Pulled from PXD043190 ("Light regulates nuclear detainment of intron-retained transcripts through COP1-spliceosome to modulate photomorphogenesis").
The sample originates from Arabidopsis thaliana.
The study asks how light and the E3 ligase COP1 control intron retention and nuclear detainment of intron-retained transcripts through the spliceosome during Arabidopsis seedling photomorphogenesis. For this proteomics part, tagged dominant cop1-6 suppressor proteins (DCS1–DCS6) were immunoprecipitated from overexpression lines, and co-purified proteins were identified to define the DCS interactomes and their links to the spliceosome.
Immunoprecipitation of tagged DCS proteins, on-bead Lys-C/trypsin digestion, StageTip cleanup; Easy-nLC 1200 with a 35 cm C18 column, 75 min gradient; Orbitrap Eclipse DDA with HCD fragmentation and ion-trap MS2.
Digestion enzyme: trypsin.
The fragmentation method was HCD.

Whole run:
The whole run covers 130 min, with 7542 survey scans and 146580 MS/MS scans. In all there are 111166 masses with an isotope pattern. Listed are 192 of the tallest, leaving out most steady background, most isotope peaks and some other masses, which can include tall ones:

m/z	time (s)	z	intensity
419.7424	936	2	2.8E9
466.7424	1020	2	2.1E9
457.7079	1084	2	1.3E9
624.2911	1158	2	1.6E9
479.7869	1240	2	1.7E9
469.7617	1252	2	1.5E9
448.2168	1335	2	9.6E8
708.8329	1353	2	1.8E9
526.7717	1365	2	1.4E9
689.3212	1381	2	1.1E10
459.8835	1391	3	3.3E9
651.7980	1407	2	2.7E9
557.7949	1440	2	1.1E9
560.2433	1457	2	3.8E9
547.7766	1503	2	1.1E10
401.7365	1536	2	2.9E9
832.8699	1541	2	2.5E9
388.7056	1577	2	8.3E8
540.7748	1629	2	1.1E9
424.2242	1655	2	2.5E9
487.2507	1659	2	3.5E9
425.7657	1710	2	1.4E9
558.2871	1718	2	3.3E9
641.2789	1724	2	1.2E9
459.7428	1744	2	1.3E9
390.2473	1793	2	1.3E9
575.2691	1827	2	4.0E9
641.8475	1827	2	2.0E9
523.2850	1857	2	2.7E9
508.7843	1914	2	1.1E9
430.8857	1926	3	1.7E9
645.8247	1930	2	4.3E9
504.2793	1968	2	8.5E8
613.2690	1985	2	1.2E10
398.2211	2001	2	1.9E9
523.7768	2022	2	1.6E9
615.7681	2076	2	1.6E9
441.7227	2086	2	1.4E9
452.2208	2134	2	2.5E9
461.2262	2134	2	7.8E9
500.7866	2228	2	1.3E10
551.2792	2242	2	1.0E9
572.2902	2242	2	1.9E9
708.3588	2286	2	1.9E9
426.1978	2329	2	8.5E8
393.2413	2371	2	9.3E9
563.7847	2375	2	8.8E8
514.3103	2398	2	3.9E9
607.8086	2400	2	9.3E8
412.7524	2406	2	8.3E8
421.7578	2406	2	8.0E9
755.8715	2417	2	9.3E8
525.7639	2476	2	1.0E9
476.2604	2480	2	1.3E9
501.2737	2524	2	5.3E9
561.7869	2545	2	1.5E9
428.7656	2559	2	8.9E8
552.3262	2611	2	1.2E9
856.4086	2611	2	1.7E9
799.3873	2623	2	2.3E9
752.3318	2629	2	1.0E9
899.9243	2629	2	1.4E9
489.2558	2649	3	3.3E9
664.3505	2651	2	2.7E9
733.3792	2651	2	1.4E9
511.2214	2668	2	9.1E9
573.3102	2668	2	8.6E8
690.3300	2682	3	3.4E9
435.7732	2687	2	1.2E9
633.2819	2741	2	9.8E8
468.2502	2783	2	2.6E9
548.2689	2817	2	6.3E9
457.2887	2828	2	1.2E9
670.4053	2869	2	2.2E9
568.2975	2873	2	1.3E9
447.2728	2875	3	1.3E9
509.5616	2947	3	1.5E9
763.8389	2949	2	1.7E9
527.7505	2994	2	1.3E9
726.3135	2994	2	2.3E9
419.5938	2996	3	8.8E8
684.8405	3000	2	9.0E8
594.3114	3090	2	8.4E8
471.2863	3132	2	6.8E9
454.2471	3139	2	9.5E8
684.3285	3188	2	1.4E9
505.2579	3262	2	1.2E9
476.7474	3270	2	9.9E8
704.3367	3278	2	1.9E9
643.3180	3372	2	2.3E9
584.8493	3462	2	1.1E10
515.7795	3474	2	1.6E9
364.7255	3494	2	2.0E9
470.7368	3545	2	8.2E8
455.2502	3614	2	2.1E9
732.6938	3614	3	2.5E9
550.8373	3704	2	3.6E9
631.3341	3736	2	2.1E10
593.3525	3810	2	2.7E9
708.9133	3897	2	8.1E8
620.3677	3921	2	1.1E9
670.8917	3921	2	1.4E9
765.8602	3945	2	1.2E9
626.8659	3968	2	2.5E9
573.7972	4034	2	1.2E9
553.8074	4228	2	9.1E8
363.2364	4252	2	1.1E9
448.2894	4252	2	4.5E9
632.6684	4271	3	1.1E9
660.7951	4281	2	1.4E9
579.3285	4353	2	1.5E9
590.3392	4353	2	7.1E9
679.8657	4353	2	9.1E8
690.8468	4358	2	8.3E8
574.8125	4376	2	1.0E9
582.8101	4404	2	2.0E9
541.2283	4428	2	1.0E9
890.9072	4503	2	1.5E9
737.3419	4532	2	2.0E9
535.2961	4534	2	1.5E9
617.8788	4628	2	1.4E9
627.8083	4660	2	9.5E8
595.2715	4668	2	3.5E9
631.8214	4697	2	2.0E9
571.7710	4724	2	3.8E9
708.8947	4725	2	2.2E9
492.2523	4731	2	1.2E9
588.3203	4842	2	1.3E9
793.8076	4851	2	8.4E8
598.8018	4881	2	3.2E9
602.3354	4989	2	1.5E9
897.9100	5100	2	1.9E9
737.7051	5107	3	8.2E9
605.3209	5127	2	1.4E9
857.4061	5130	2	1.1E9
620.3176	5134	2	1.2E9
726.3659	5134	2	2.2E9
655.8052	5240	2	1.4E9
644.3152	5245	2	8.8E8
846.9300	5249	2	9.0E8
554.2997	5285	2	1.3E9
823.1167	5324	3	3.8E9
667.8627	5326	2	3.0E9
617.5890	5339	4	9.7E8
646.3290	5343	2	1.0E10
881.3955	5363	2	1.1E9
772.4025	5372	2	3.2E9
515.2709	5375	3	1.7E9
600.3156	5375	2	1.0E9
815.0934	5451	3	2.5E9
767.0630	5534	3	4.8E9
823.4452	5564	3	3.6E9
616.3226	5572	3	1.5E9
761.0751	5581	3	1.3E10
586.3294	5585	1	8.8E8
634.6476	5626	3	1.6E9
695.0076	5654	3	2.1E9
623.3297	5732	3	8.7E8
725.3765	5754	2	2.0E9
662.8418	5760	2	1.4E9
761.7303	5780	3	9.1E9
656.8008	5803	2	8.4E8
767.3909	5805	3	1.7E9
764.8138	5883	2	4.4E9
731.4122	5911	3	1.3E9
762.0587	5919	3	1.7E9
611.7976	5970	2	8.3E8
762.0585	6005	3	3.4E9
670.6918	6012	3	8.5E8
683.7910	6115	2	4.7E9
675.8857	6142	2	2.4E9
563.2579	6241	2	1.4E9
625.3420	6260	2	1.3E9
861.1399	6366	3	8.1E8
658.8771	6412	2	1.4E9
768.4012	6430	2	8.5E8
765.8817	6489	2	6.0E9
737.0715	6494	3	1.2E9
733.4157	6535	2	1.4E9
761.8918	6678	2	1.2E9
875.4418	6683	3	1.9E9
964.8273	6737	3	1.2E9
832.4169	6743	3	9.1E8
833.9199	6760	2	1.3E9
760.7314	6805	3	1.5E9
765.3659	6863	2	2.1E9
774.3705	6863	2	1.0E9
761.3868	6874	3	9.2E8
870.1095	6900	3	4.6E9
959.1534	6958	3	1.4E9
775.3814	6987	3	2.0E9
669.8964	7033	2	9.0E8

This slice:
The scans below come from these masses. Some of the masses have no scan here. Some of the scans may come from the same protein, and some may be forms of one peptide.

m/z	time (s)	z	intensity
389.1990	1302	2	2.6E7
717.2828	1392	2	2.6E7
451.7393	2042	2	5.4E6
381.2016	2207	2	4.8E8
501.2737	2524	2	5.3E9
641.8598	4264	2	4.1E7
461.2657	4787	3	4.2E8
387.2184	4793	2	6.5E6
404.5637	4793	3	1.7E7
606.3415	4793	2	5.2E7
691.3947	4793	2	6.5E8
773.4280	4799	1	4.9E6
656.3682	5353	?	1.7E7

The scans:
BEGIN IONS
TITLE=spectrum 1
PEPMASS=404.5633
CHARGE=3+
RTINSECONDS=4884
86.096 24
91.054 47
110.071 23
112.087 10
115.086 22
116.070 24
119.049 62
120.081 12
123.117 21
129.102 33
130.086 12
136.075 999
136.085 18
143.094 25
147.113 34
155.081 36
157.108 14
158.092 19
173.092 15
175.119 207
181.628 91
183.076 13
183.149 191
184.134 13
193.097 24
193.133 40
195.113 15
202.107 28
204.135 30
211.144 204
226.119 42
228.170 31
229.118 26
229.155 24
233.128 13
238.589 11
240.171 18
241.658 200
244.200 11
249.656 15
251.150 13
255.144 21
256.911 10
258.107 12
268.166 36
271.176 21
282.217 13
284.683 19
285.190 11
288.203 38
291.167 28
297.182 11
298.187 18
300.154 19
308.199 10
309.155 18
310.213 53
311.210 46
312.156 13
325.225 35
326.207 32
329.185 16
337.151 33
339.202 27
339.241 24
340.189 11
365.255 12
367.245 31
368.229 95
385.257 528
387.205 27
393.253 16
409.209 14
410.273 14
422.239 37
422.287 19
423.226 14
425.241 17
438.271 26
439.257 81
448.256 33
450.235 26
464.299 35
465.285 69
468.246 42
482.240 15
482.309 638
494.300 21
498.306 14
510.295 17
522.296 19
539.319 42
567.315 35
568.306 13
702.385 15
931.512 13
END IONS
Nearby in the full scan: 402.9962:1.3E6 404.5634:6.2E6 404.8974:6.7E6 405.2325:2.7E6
Peptide matches:
1. PLVEAGYPPLR	99%
From: DEAD-box ATP-dependent RNA helicase 35 (RH35, Q9LU46)
Assignments: 175.119 y1+, 288.203 y2+, 385.257 y3+, 193.133 y3++, 482.309 y4+, 241.658 y4++, 702.385 y6+, 211.144 b2+, 310.213 b3+, 439.257 b4+, 510.295 b5+, 567.315 b6+, 157.108 y1-H2O+, 158.092 y1-NH3+, 271.176 y2-NH3+, 367.245 y3-H2O+, 368.229 y3-NH3+, 464.299 y4-H2O+, 465.285 y4-NH3+, 183.149 a2+, 282.217 a3+, 539.319 a6+, 195.113 int. PP, 229.118 int. VE, 258.107 int. EAG, 300.154 int. VEA, 308.199 int. PPL, 86.096 Imm-L/I, 112.087 Imm-R-NH3, 136.075 Imm-Y

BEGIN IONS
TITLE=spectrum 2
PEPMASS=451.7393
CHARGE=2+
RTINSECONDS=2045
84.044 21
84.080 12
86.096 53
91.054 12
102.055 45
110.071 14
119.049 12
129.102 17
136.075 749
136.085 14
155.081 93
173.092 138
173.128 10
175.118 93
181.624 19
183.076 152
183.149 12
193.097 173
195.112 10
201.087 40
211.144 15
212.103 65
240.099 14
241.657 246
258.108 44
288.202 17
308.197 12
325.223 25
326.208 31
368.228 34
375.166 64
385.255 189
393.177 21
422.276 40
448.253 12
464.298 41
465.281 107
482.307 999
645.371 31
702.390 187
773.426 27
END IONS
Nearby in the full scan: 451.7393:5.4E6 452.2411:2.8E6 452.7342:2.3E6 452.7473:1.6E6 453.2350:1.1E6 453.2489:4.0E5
Against scan 1, the neutral mass is about 309.20 Da lighter. The peaks in common include that scan's y1+, y2+, y3+, y4+, y4++ and y6+. Shifted by that mass: that scan's b5+ to 201.087 (b2+ here), b6+ to 258.108 (b3+ here).
Peptide matches:
1. EAGYPPLR	99%
From: DEAD-box ATP-dependent RNA helicase 35 (RH35, Q9LU46)
Assignments: 175.118 y1+, 288.202 y2+, 385.255 y3+, 482.307 y4+, 241.657 y4++, 645.371 y5+, 702.390 y6+, 773.426 y7+, 201.087 b2+, 258.108 b3+, 368.228 y3-NH3+, 464.298 y4-H2O+, 465.281 y4-NH3+, 183.076 b2-H2O+, 240.099 b3-H2O+, 102.055 a1+, 173.092 a2+, 183.149 int. PL-CO, 195.112 int. PP, 211.144 int. PL, 308.197 int. PPL, 84.044 Imm-E-H2O, 86.096 Imm-L/I, 136.075 Imm-Y

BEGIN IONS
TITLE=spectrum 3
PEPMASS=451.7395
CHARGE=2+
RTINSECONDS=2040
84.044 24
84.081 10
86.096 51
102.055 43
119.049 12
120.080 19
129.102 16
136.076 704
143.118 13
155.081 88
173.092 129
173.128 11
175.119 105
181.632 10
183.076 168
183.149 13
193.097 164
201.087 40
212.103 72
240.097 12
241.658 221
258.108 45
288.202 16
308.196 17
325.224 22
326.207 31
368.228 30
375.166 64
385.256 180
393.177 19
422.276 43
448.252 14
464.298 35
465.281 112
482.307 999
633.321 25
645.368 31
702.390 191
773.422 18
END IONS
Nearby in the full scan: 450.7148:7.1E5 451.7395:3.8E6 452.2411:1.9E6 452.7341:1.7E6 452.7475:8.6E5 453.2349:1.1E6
Same precursor as scan 2 and at about the same time. The peaks in common include scan 2's y1+, y2+, y3+, y4+, y4++, y5+, y6+ and y7+.
Peptide matches:
1. EAGYPPLR	99%
From: DEAD-box ATP-dependent RNA helicase 35 (RH35, Q9LU46)
Assignments: 175.119 y1+, 288.202 y2+, 385.256 y3+, 482.307 y4+, 241.658 y4++, 645.368 y5+, 702.390 y6+, 773.422 y7+, 201.087 b2+, 258.108 b3+, 368.228 y3-NH3+, 464.298 y4-H2O+, 465.281 y4-NH3+, 183.076 b2-H2O+, 240.097 b3-H2O+, 102.055 a1+, 173.092 a2+, 308.196 int. PPL, 84.044 Imm-E-H2O, 86.096 Imm-L/I, 136.076 Imm-Y

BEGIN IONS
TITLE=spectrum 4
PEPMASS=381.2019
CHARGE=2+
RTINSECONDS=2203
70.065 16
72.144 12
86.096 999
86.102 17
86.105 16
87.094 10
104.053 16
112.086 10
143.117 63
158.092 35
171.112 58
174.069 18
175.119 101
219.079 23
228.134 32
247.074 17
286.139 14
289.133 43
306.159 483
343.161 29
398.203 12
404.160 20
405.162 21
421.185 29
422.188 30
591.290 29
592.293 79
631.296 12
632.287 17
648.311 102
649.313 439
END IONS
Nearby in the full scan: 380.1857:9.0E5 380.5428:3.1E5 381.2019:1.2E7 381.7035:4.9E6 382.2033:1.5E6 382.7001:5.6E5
Peptide matches:
1. IGGIDMR	99%
From: DEAD-box ATP-dependent RNA helicase 35 (RH35, Q9LU46)
Assignments: 175.119 y1+, 306.159 y2+, 421.185 y3+, 591.290 y5+, 648.311 y6+, 171.112 b2+, 228.134 b3+, 158.092 y1-NH3+, 289.133 y2-NH3+, 404.160 y3-NH3+, 143.117 a2+, 219.079 int. DM-CO, 247.074 int. DM, 286.139 int. GID, 343.161 int. GGID, 86.096 Imm-L/I, 104.053 Imm-M, 112.086 Imm-R-NH3

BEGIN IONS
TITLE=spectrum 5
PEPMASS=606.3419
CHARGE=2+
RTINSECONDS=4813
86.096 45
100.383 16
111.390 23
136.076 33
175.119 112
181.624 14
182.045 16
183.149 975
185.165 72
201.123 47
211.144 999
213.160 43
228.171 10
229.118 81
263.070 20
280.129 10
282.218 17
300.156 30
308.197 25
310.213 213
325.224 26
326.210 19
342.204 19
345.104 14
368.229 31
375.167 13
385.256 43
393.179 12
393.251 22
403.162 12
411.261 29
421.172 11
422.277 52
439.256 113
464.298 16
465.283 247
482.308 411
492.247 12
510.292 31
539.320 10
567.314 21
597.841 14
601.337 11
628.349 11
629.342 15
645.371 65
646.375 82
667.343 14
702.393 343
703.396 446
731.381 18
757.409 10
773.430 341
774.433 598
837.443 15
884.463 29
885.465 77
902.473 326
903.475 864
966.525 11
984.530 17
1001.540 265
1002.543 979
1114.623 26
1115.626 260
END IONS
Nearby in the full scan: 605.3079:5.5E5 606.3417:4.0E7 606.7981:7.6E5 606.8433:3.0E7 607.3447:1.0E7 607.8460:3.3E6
Same neutral mass as scan 1, at another charge. The peaks in common include scan 1's b3+, b4+, b5+, b6+, y1+, y3+, y4+ and y6+.
Peptide matches:
1. PLVEAGYPPLR	99%
From: DEAD-box ATP-dependent RNA helicase 35 (RH35, Q9LU46)
Assignments: 175.119 y1+, 385.256 y3+, 482.308 y4+, 645.371 y5+, 702.393 y6+, 773.430 y7+, 902.473 y8+, 1001.540 y9+, 1114.623 y10+, 211.144 b2+, 310.213 b3+, 439.256 b4+, 510.292 b5+, 567.314 b6+, 368.229 y3-NH3+, 464.298 y4-H2O+, 465.283 y4-NH3+, 628.349 y5-NH3+, 884.463 y8-H2O+, 183.149 a2+, 282.218 a3+, 411.261 a4+, 539.320 a6+, 185.165 int. LV-CO, 201.123 int. VE-CO, 213.160 int. LV, 229.118 int. VE, 300.156 int. VEA, 308.197 int. PPL, 342.204 int. LVE, 421.172 int. EAGY, 86.096 Imm-L/I, 136.076 Imm-Y

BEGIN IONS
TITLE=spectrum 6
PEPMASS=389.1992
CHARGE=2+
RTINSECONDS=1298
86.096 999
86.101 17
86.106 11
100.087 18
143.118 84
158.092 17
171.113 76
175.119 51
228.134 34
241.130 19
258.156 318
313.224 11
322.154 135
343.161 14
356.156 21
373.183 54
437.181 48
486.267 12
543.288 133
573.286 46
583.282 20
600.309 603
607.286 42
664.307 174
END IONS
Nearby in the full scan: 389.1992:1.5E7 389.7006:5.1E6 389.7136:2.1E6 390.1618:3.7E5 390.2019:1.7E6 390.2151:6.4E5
Compared with scan 4, the neutral mass is about 15.99 Da heavier. The peaks in common include scan 4's b2+, b3+ and y1+. Moved by the same mass: that scan's y2+ to 322.154, y3+ to 437.181, y5+ to 607.286, y6+ to 664.307.
Peptide matches:
1. IGGIDM(ox)R	99%
From: DEAD-box ATP-dependent RNA helicase 35 (RH35, Q9LU46)
Assignments: 175.119 y1+, 322.154 y2+, 437.181 y3+, 607.286 y5+, 664.307 y6+, 171.113 b2+, 228.134 b3+, 158.092 y1-NH3+, 258.156 y2-CH4SO+, 373.183 y3-CH4SO+, 486.267 y4-CH4SO+, 543.288 y5-CH4SO+, 600.309 y6-CH4SO+, 143.118 a2+, 343.161 int. GGID, 86.096 Imm-L/I

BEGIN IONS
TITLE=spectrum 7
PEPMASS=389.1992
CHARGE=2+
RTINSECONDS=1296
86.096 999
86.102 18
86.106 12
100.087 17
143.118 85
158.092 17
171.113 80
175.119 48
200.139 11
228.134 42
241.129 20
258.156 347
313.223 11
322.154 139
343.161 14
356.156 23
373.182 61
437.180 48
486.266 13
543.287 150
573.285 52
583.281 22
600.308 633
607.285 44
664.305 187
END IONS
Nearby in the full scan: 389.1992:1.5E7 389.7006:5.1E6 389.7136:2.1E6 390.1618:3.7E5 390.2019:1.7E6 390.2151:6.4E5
Same precursor as scan 6 and at about the same time. Shared peaks include that scan's b2+, b3+, y1+, y2+, y3+, y5+ and y6+.
Peptide matches:
1. IGGIDM(ox)R	99%
From: DEAD-box ATP-dependent RNA helicase 35 (RH35, Q9LU46)
Assignments: 175.119 y1+, 322.154 y2+, 437.180 y3+, 607.285 y5+, 664.305 y6+, 171.113 b2+, 228.134 b3+, 158.092 y1-NH3+, 258.156 y2-CH4SO+, 373.182 y3-CH4SO+, 486.266 y4-CH4SO+, 543.287 y5-CH4SO+, 600.308 y6-CH4SO+, 143.118 a2+, 200.139 a3+, 343.161 int. GGID, 86.096 Imm-L/I

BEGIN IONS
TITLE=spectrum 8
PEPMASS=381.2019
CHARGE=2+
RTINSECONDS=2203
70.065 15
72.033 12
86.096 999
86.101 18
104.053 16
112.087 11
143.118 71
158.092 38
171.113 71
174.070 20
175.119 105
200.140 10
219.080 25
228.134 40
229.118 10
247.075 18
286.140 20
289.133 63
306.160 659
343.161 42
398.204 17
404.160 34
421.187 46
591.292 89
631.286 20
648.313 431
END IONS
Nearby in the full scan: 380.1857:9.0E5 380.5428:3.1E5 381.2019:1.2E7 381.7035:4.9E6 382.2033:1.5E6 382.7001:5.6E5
Same precursor as scan 4 and at about the same time. The peaks in common include that scan's b2+, b3+, y1+, y2+, y3+, y5+ and y6+.
Peptide matches:
1. IGGIDMR	99%
From: DEAD-box ATP-dependent RNA helicase 35 (RH35, Q9LU46)
Assignments: 175.119 y1+, 306.160 y2+, 421.187 y3+, 591.292 y5+, 648.313 y6+, 171.113 b2+, 228.134 b3+, 158.092 y1-NH3+, 289.133 y2-NH3+, 404.160 y3-NH3+, 631.286 y6-NH3+, 143.118 a2+, 200.140 a3+, 219.080 int. DM-CO, 229.118 int. ID, 247.075 int. DM, 286.140 int. GID, 343.161 int. GGID, 86.096 Imm-L/I, 104.053 Imm-M, 112.087 Imm-R-NH3

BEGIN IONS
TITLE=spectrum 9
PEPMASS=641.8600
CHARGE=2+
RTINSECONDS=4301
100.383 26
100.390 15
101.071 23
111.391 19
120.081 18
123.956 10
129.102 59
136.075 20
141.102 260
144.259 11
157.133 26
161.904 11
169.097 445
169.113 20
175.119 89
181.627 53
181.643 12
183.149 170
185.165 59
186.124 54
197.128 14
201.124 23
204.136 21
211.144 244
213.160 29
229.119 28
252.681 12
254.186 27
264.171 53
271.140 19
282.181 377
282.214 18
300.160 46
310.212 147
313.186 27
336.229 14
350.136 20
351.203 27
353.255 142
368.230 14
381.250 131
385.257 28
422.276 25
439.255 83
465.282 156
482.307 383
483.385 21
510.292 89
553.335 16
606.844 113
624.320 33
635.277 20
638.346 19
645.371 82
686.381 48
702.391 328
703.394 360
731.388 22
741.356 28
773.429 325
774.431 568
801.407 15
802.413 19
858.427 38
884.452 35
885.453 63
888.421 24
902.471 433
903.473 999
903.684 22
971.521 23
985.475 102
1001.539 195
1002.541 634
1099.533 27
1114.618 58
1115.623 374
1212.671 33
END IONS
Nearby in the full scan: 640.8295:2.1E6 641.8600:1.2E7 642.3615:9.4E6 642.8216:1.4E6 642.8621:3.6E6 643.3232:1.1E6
Relative to scan 5, the neutral mass is about 71.04 Da heavier. The peaks in common include scan 5's y3+, y4+, y5+, y6+, y7+, y8+, y9+ and y10+. Moved by the same mass: scan 5's b2+ to 282.181 (b3+ here), b3+ to 381.250 (b4+ here), b4+ to 510.292 (b5+ here), b6+ to 638.346 (b7+ here).
Peptide matches:
1. APLVEAGYPPLR	99%
From: DEAD-box ATP-dependent RNA helicase 35 (RH35, Q9LU46)
Assignments: 175.119 y1+, 385.257 y3+, 482.307 y4+, 645.371 y5+, 702.391 y6+, 773.429 y7+, 902.471 y8+, 1001.539 y9+, 1114.618 y10+, 169.097 b2+, 282.181 b3+, 381.250 b4+, 510.292 b5+, 638.346 b7+, 801.407 b8+, 368.230 y3-NH3+, 465.282 y4-NH3+, 884.452 y8-H2O+, 885.453 y8-NH3+, 264.171 b3-H2O+, 141.102 a2+, 254.186 a3+, 353.255 a4+, 183.149 int. PL-CO, 185.165 int. LV-CO, 201.124 int. VE-CO, 211.144 int. PL, 213.160 int. LV, 229.119 int. VE, 310.212 int. PLV, 439.255 int. PLVE, 136.075 Imm-Y

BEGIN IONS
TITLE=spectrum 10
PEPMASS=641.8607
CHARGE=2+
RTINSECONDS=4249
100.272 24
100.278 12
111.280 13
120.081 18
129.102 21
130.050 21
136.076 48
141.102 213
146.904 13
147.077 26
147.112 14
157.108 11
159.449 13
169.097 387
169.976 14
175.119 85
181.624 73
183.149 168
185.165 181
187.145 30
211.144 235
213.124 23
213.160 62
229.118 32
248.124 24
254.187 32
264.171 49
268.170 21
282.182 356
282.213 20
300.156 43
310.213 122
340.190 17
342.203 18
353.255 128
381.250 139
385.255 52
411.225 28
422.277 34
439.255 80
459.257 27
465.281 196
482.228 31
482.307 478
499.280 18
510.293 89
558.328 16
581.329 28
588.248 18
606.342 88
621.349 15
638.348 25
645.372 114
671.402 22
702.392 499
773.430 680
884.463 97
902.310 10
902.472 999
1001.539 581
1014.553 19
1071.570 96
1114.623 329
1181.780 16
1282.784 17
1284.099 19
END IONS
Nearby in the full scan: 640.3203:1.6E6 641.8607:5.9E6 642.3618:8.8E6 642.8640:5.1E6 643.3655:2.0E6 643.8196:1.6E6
Same precursor as scan 9. The peaks in common include that scan's y3+, y4+, y5+, y6+, y7+, y8+, y9+ and y10+.
Peptide matches:
1. APLVEAGYPPLR	99%
From: DEAD-box ATP-dependent RNA helicase 35 (RH35, Q9LU46)
Assignments: 175.119 y1+, 385.255 y3+, 482.307 y4+, 645.372 y5+, 702.392 y6+, 773.430 y7+, 902.472 y8+, 1001.539 y9+, 1114.623 y10+, 606.342 y11++, 169.097 b2+, 282.182 b3+, 381.250 b4+, 510.293 b5+, 581.329 b6+, 638.348 b7+, 157.108 y1-H2O+, 465.281 y4-NH3+, 884.463 y8-H2O+, 264.171 b3-H2O+, 141.102 a2+, 254.187 a3+, 353.255 a4+, 183.149 int. PL-CO, 185.165 int. LV-CO, 211.144 int. PL, 213.160 int. LV, 229.118 int. VE, 300.156 int. VEA, 310.213 int. PLV, 342.203 int. LVE, 439.255 int. PLVE, 136.076 Imm-Y

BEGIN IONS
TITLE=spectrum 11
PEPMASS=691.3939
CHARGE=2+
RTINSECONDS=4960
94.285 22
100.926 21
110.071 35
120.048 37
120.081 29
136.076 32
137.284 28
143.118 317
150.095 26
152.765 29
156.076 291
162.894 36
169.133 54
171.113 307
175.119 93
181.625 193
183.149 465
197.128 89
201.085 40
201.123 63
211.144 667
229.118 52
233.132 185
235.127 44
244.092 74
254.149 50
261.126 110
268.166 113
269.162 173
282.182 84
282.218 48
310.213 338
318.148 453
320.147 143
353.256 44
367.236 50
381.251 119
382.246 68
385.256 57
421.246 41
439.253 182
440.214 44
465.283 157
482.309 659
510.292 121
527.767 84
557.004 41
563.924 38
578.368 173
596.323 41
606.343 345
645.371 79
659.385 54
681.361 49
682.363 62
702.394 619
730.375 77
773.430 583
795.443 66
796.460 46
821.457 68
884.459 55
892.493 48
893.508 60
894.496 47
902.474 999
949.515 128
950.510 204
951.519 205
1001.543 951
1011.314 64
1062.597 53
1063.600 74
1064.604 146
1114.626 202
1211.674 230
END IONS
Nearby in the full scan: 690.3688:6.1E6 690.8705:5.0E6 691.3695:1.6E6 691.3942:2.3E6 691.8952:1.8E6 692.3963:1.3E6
Relative to scan 10, the neutral mass is about 99.07 Da heavier. The peaks in common include that scan's y4+, y5+, y6+, y7+, y8+, y9+, y10+ and y11++. Shifted by that mass: that scan's b2+ to 268.166 (b3+ here), b3+ to 381.251 (b4+ here).
Peptide matches:
1. VAPLVEAGYPPLR	99%
From: DEAD-box ATP-dependent RNA helicase 35 (RH35, Q9LU46)
Assignments: 175.119 y1+, 385.256 y3+, 482.309 y4+, 645.371 y5+, 702.394 y6+, 773.430 y7+, 902.474 y8+, 1001.543 y9+, 1114.626 y10+, 1211.674 y11+, 606.343 y11++, 171.113 b2+, 268.166 b3+, 381.251 b4+, 465.283 y4-NH3+, 884.459 y8-H2O+, 143.118 a2+, 353.256 a4+, 183.149 int. PL-CO, 201.123 int. VE-CO, 211.144 int. PL, 229.118 int. VE, 282.182 int. APL, 310.213 int. PLV, 439.253 int. PLVE, 510.292 int. PLVEA, 136.076 Imm-Y

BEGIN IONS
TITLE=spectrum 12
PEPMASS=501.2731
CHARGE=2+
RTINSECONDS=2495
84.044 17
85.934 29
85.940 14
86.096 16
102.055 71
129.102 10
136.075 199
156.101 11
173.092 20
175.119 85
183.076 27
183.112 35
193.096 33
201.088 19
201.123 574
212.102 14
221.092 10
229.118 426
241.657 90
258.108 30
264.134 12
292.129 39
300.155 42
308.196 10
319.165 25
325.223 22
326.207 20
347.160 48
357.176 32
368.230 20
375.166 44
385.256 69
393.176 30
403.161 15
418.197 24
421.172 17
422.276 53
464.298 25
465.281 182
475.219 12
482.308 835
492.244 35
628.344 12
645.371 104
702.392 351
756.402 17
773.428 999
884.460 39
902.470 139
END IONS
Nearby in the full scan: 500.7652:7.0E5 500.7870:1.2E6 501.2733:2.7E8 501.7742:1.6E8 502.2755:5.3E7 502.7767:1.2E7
Compared with scan 3, this peptide measures about 99.07 Da heavier. Shared peaks include scan 3's y1+, y3+, y4+, y4++, y5+, y6+ and y7+. Shifted by that mass: scan 3's b2+ to 300.155 (b3+ here), b3+ to 357.176 (b4+ here).
Peptide matches:
1. VEAGYPPLR	99%
From: DEAD-box ATP-dependent RNA helicase 35 (RH35, Q9LU46)
Assignments: 175.119 y1+, 385.256 y3+, 482.308 y4+, 241.657 y4++, 645.371 y5+, 702.392 y6+, 773.428 y7+, 902.470 y8+, 229.118 b2+, 300.155 b3+, 357.176 b4+, 368.230 y3-NH3+, 464.298 y4-H2O+, 465.281 y4-NH3+, 628.344 y5-NH3+, 756.402 y7-NH3+, 884.460 y8-H2O+, 201.123 a2+, 173.092 int. EA-CO, 183.076 int. EA-H2O, 193.096 int. GY-CO, 201.088 int. EA, 221.092 int. GY, 258.108 int. EAG, 292.129 int. AGY, 308.196 int. PPL, 421.172 int. EAGY, 84.044 Imm-E-H2O, 86.096 Imm-L/I, 102.055 Imm-E, 136.075 Imm-Y

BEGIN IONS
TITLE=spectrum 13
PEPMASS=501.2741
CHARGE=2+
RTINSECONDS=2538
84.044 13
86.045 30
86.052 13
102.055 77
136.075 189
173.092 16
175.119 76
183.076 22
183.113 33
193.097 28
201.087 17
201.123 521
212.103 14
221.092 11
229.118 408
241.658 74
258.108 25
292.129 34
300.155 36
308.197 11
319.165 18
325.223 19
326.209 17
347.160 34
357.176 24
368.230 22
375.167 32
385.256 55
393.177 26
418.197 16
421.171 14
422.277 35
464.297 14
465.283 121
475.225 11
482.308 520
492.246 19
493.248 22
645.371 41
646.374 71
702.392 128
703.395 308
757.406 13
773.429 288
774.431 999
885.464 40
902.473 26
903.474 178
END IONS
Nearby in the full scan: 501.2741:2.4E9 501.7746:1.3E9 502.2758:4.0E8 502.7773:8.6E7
The same precursor as scan 12. The peaks in common include scan 12's y1+, y3+, y4+, y4++, y5+, y6+, y7+ and y8+.
Peptide matches:
1. VEAGYPPLR	99%
From: DEAD-box ATP-dependent RNA helicase 35 (RH35, Q9LU46)
Assignments: 175.119 y1+, 385.256 y3+, 482.308 y4+, 241.658 y4++, 645.371 y5+, 702.392 y6+, 773.429 y7+, 902.473 y8+, 229.118 b2+, 300.155 b3+, 357.176 b4+, 368.230 y3-NH3+, 464.297 y4-H2O+, 465.283 y4-NH3+, 201.123 a2+, 173.092 int. EA-CO, 183.076 int. EA-H2O, 193.097 int. GY-CO, 201.087 int. EA, 221.092 int. GY, 258.108 int. EAG, 292.129 int. AGY, 308.197 int. PPL, 421.171 int. EAGY, 84.044 Imm-E-H2O, 102.055 Imm-E, 136.075 Imm-Y

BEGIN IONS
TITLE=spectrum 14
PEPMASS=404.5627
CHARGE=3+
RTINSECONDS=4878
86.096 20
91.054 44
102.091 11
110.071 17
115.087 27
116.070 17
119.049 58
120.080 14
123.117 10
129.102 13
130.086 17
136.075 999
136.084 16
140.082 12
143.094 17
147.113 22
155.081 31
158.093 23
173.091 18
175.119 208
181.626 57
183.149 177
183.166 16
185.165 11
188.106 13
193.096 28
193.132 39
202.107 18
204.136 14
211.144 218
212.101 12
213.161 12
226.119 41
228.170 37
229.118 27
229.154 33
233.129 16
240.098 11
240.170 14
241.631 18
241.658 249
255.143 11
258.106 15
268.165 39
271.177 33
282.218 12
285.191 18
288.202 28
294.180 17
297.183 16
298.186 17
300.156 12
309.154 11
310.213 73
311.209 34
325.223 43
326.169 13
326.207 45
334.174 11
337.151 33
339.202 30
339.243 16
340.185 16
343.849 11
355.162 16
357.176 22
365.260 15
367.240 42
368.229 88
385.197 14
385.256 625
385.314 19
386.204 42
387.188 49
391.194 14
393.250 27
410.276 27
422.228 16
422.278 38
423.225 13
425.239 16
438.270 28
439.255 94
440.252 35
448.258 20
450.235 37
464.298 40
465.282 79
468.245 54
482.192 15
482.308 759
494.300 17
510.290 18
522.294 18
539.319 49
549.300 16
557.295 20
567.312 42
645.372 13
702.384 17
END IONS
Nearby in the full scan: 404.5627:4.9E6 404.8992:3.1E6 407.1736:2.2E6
The same precursor as scan 1 and at about the same time. Shared peaks include that scan's b6+, y1+, y2+, y3+, y3++, y4+, y4++ and y6+.
Peptide matches:
1. PLVEAGYPPLR	99%
From: DEAD-box ATP-dependent RNA helicase 35 (RH35, Q9LU46)
Assignments: 175.119 y1+, 288.202 y2+, 385.256 y3+, 193.132 y3++, 482.308 y4+, 241.658 y4++, 645.372 y5+, 702.384 y6+, 211.144 b2+, 310.213 b3+, 439.255 b4+, 510.290 b5+, 567.312 b6+, 158.093 y1-NH3+, 271.177 y2-NH3+, 368.229 y3-NH3+, 464.298 y4-H2O+, 465.282 y4-NH3+, 549.300 b6-H2O+, 183.149 a2+, 282.218 a3+, 539.319 a6+, 185.165 int. LV-CO, 213.161 int. LV, 229.118 int. VE, 240.098 int. EAG-H2O, 258.106 int. EAG, 300.156 int. VEA, 357.176 int. VEAG, 86.096 Imm-L/I, 136.075 Imm-Y

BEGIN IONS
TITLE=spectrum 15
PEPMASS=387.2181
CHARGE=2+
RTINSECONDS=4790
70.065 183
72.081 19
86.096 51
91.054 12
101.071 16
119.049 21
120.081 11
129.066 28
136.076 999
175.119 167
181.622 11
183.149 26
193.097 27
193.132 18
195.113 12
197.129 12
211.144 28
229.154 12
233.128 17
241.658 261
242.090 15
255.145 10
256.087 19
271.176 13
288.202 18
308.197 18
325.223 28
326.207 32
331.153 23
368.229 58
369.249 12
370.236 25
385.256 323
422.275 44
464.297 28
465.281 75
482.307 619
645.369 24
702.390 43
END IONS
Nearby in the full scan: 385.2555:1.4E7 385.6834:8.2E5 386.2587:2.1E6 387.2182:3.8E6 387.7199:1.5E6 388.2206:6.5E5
Compared with scan 2, this peptide measures about 129.04 Da lighter. Recurring here: that scan's y1+, y2+, y3+, y4+, y4++, y5+ and y6+. Shifted by that mass: scan 2's b3+ to 129.066 (b2+ here).
Peptide matches:
1. AGYPPLR	99%
From: DEAD-box ATP-dependent RNA helicase 35 (RH35, Q9LU46)
Assignments: 175.119 y1+, 288.202 y2+, 385.256 y3+, 482.307 y4+, 241.658 y4++, 645.369 y5+, 702.390 y6+, 129.066 b2+, 271.176 y2-NH3+, 368.229 y3-NH3+, 464.297 y4-H2O+, 465.281 y4-NH3+, 101.071 a2+, 183.149 int. PL-CO, 195.113 int. PP, 211.144 int. PL, 308.197 int. PPL, 70.065 Imm-P, 86.096 Imm-L/I, 136.076 Imm-Y

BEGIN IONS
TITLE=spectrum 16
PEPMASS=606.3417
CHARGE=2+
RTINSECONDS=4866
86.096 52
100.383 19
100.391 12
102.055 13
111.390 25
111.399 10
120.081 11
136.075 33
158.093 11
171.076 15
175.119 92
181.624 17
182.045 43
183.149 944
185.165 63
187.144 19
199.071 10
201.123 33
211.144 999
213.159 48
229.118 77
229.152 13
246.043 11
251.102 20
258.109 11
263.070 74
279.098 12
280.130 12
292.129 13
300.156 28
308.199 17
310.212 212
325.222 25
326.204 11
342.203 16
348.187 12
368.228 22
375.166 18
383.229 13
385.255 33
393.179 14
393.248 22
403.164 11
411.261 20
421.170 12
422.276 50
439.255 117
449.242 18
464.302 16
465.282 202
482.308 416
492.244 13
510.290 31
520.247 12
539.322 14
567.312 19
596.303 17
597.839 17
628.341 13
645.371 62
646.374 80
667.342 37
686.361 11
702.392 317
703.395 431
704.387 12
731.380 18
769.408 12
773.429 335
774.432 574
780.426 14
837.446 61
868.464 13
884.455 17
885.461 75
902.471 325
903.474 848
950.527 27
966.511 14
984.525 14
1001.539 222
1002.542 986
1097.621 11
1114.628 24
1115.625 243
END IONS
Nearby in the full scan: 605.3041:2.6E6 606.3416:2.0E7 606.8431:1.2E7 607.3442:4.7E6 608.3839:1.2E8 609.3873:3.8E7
Same precursor as scan 5. Shared peaks include scan 5's y3+, y4+, y5+, y6+, y7+, y8+, y9+ and y10+.
Peptide matches:
1. PLVEAGYPPLR	99%
From: DEAD-box ATP-dependent RNA helicase 35 (RH35, Q9LU46)
Assignments: 175.119 y1+, 385.255 y3+, 482.308 y4+, 645.371 y5+, 702.392 y6+, 773.429 y7+, 902.471 y8+, 1001.539 y9+, 1114.628 y10+, 211.144 b2+, 310.212 b3+, 439.255 b4+, 510.290 b5+, 567.312 b6+, 158.093 y1-NH3+, 368.228 y3-NH3+, 465.282 y4-NH3+, 628.341 y5-NH3+, 884.455 y8-H2O+, 183.149 a2+, 411.261 a4+, 185.165 int. LV-CO, 201.123 int. VE-CO, 213.159 int. LV, 229.118 int. VE, 258.109 int. EAG, 292.129 int. AGY, 300.156 int. VEA, 308.199 int. PPL, 342.203 int. LVE, 421.170 int. EAGY, 86.096 Imm-L/I, 102.055 Imm-E, 136.075 Imm-Y

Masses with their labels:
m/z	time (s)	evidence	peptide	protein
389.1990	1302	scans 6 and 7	IGGIDM(ox)R	RH35
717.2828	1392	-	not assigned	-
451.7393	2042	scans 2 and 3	EAGYPPLR	RH35
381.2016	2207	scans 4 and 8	IGGIDMR	RH35
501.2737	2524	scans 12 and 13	VEAGYPPLR	RH35
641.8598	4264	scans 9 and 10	APLVEAGYPPLR	RH35
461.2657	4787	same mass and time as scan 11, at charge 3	VAPLVEAGYPPLR	RH35
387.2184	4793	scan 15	AGYPPLR	RH35
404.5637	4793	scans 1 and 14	PLVEAGYPPLR	RH35
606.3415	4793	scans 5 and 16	PLVEAGYPPLR	RH35
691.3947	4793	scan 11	VAPLVEAGYPPLR	RH35
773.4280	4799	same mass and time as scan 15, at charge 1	AGYPPLR	RH35
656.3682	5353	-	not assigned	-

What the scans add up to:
- Scans 1, 2, 3, 4, 5, 6, 7, 8, 9, 10, 11, 12, 13, 14, 15 and 16: 7 peptides of DEAD-box ATP-dependent RNA helicase 35 (RH35, Q9LU46). These scans cover residues 246-258 and 263-269 of its 591 residues.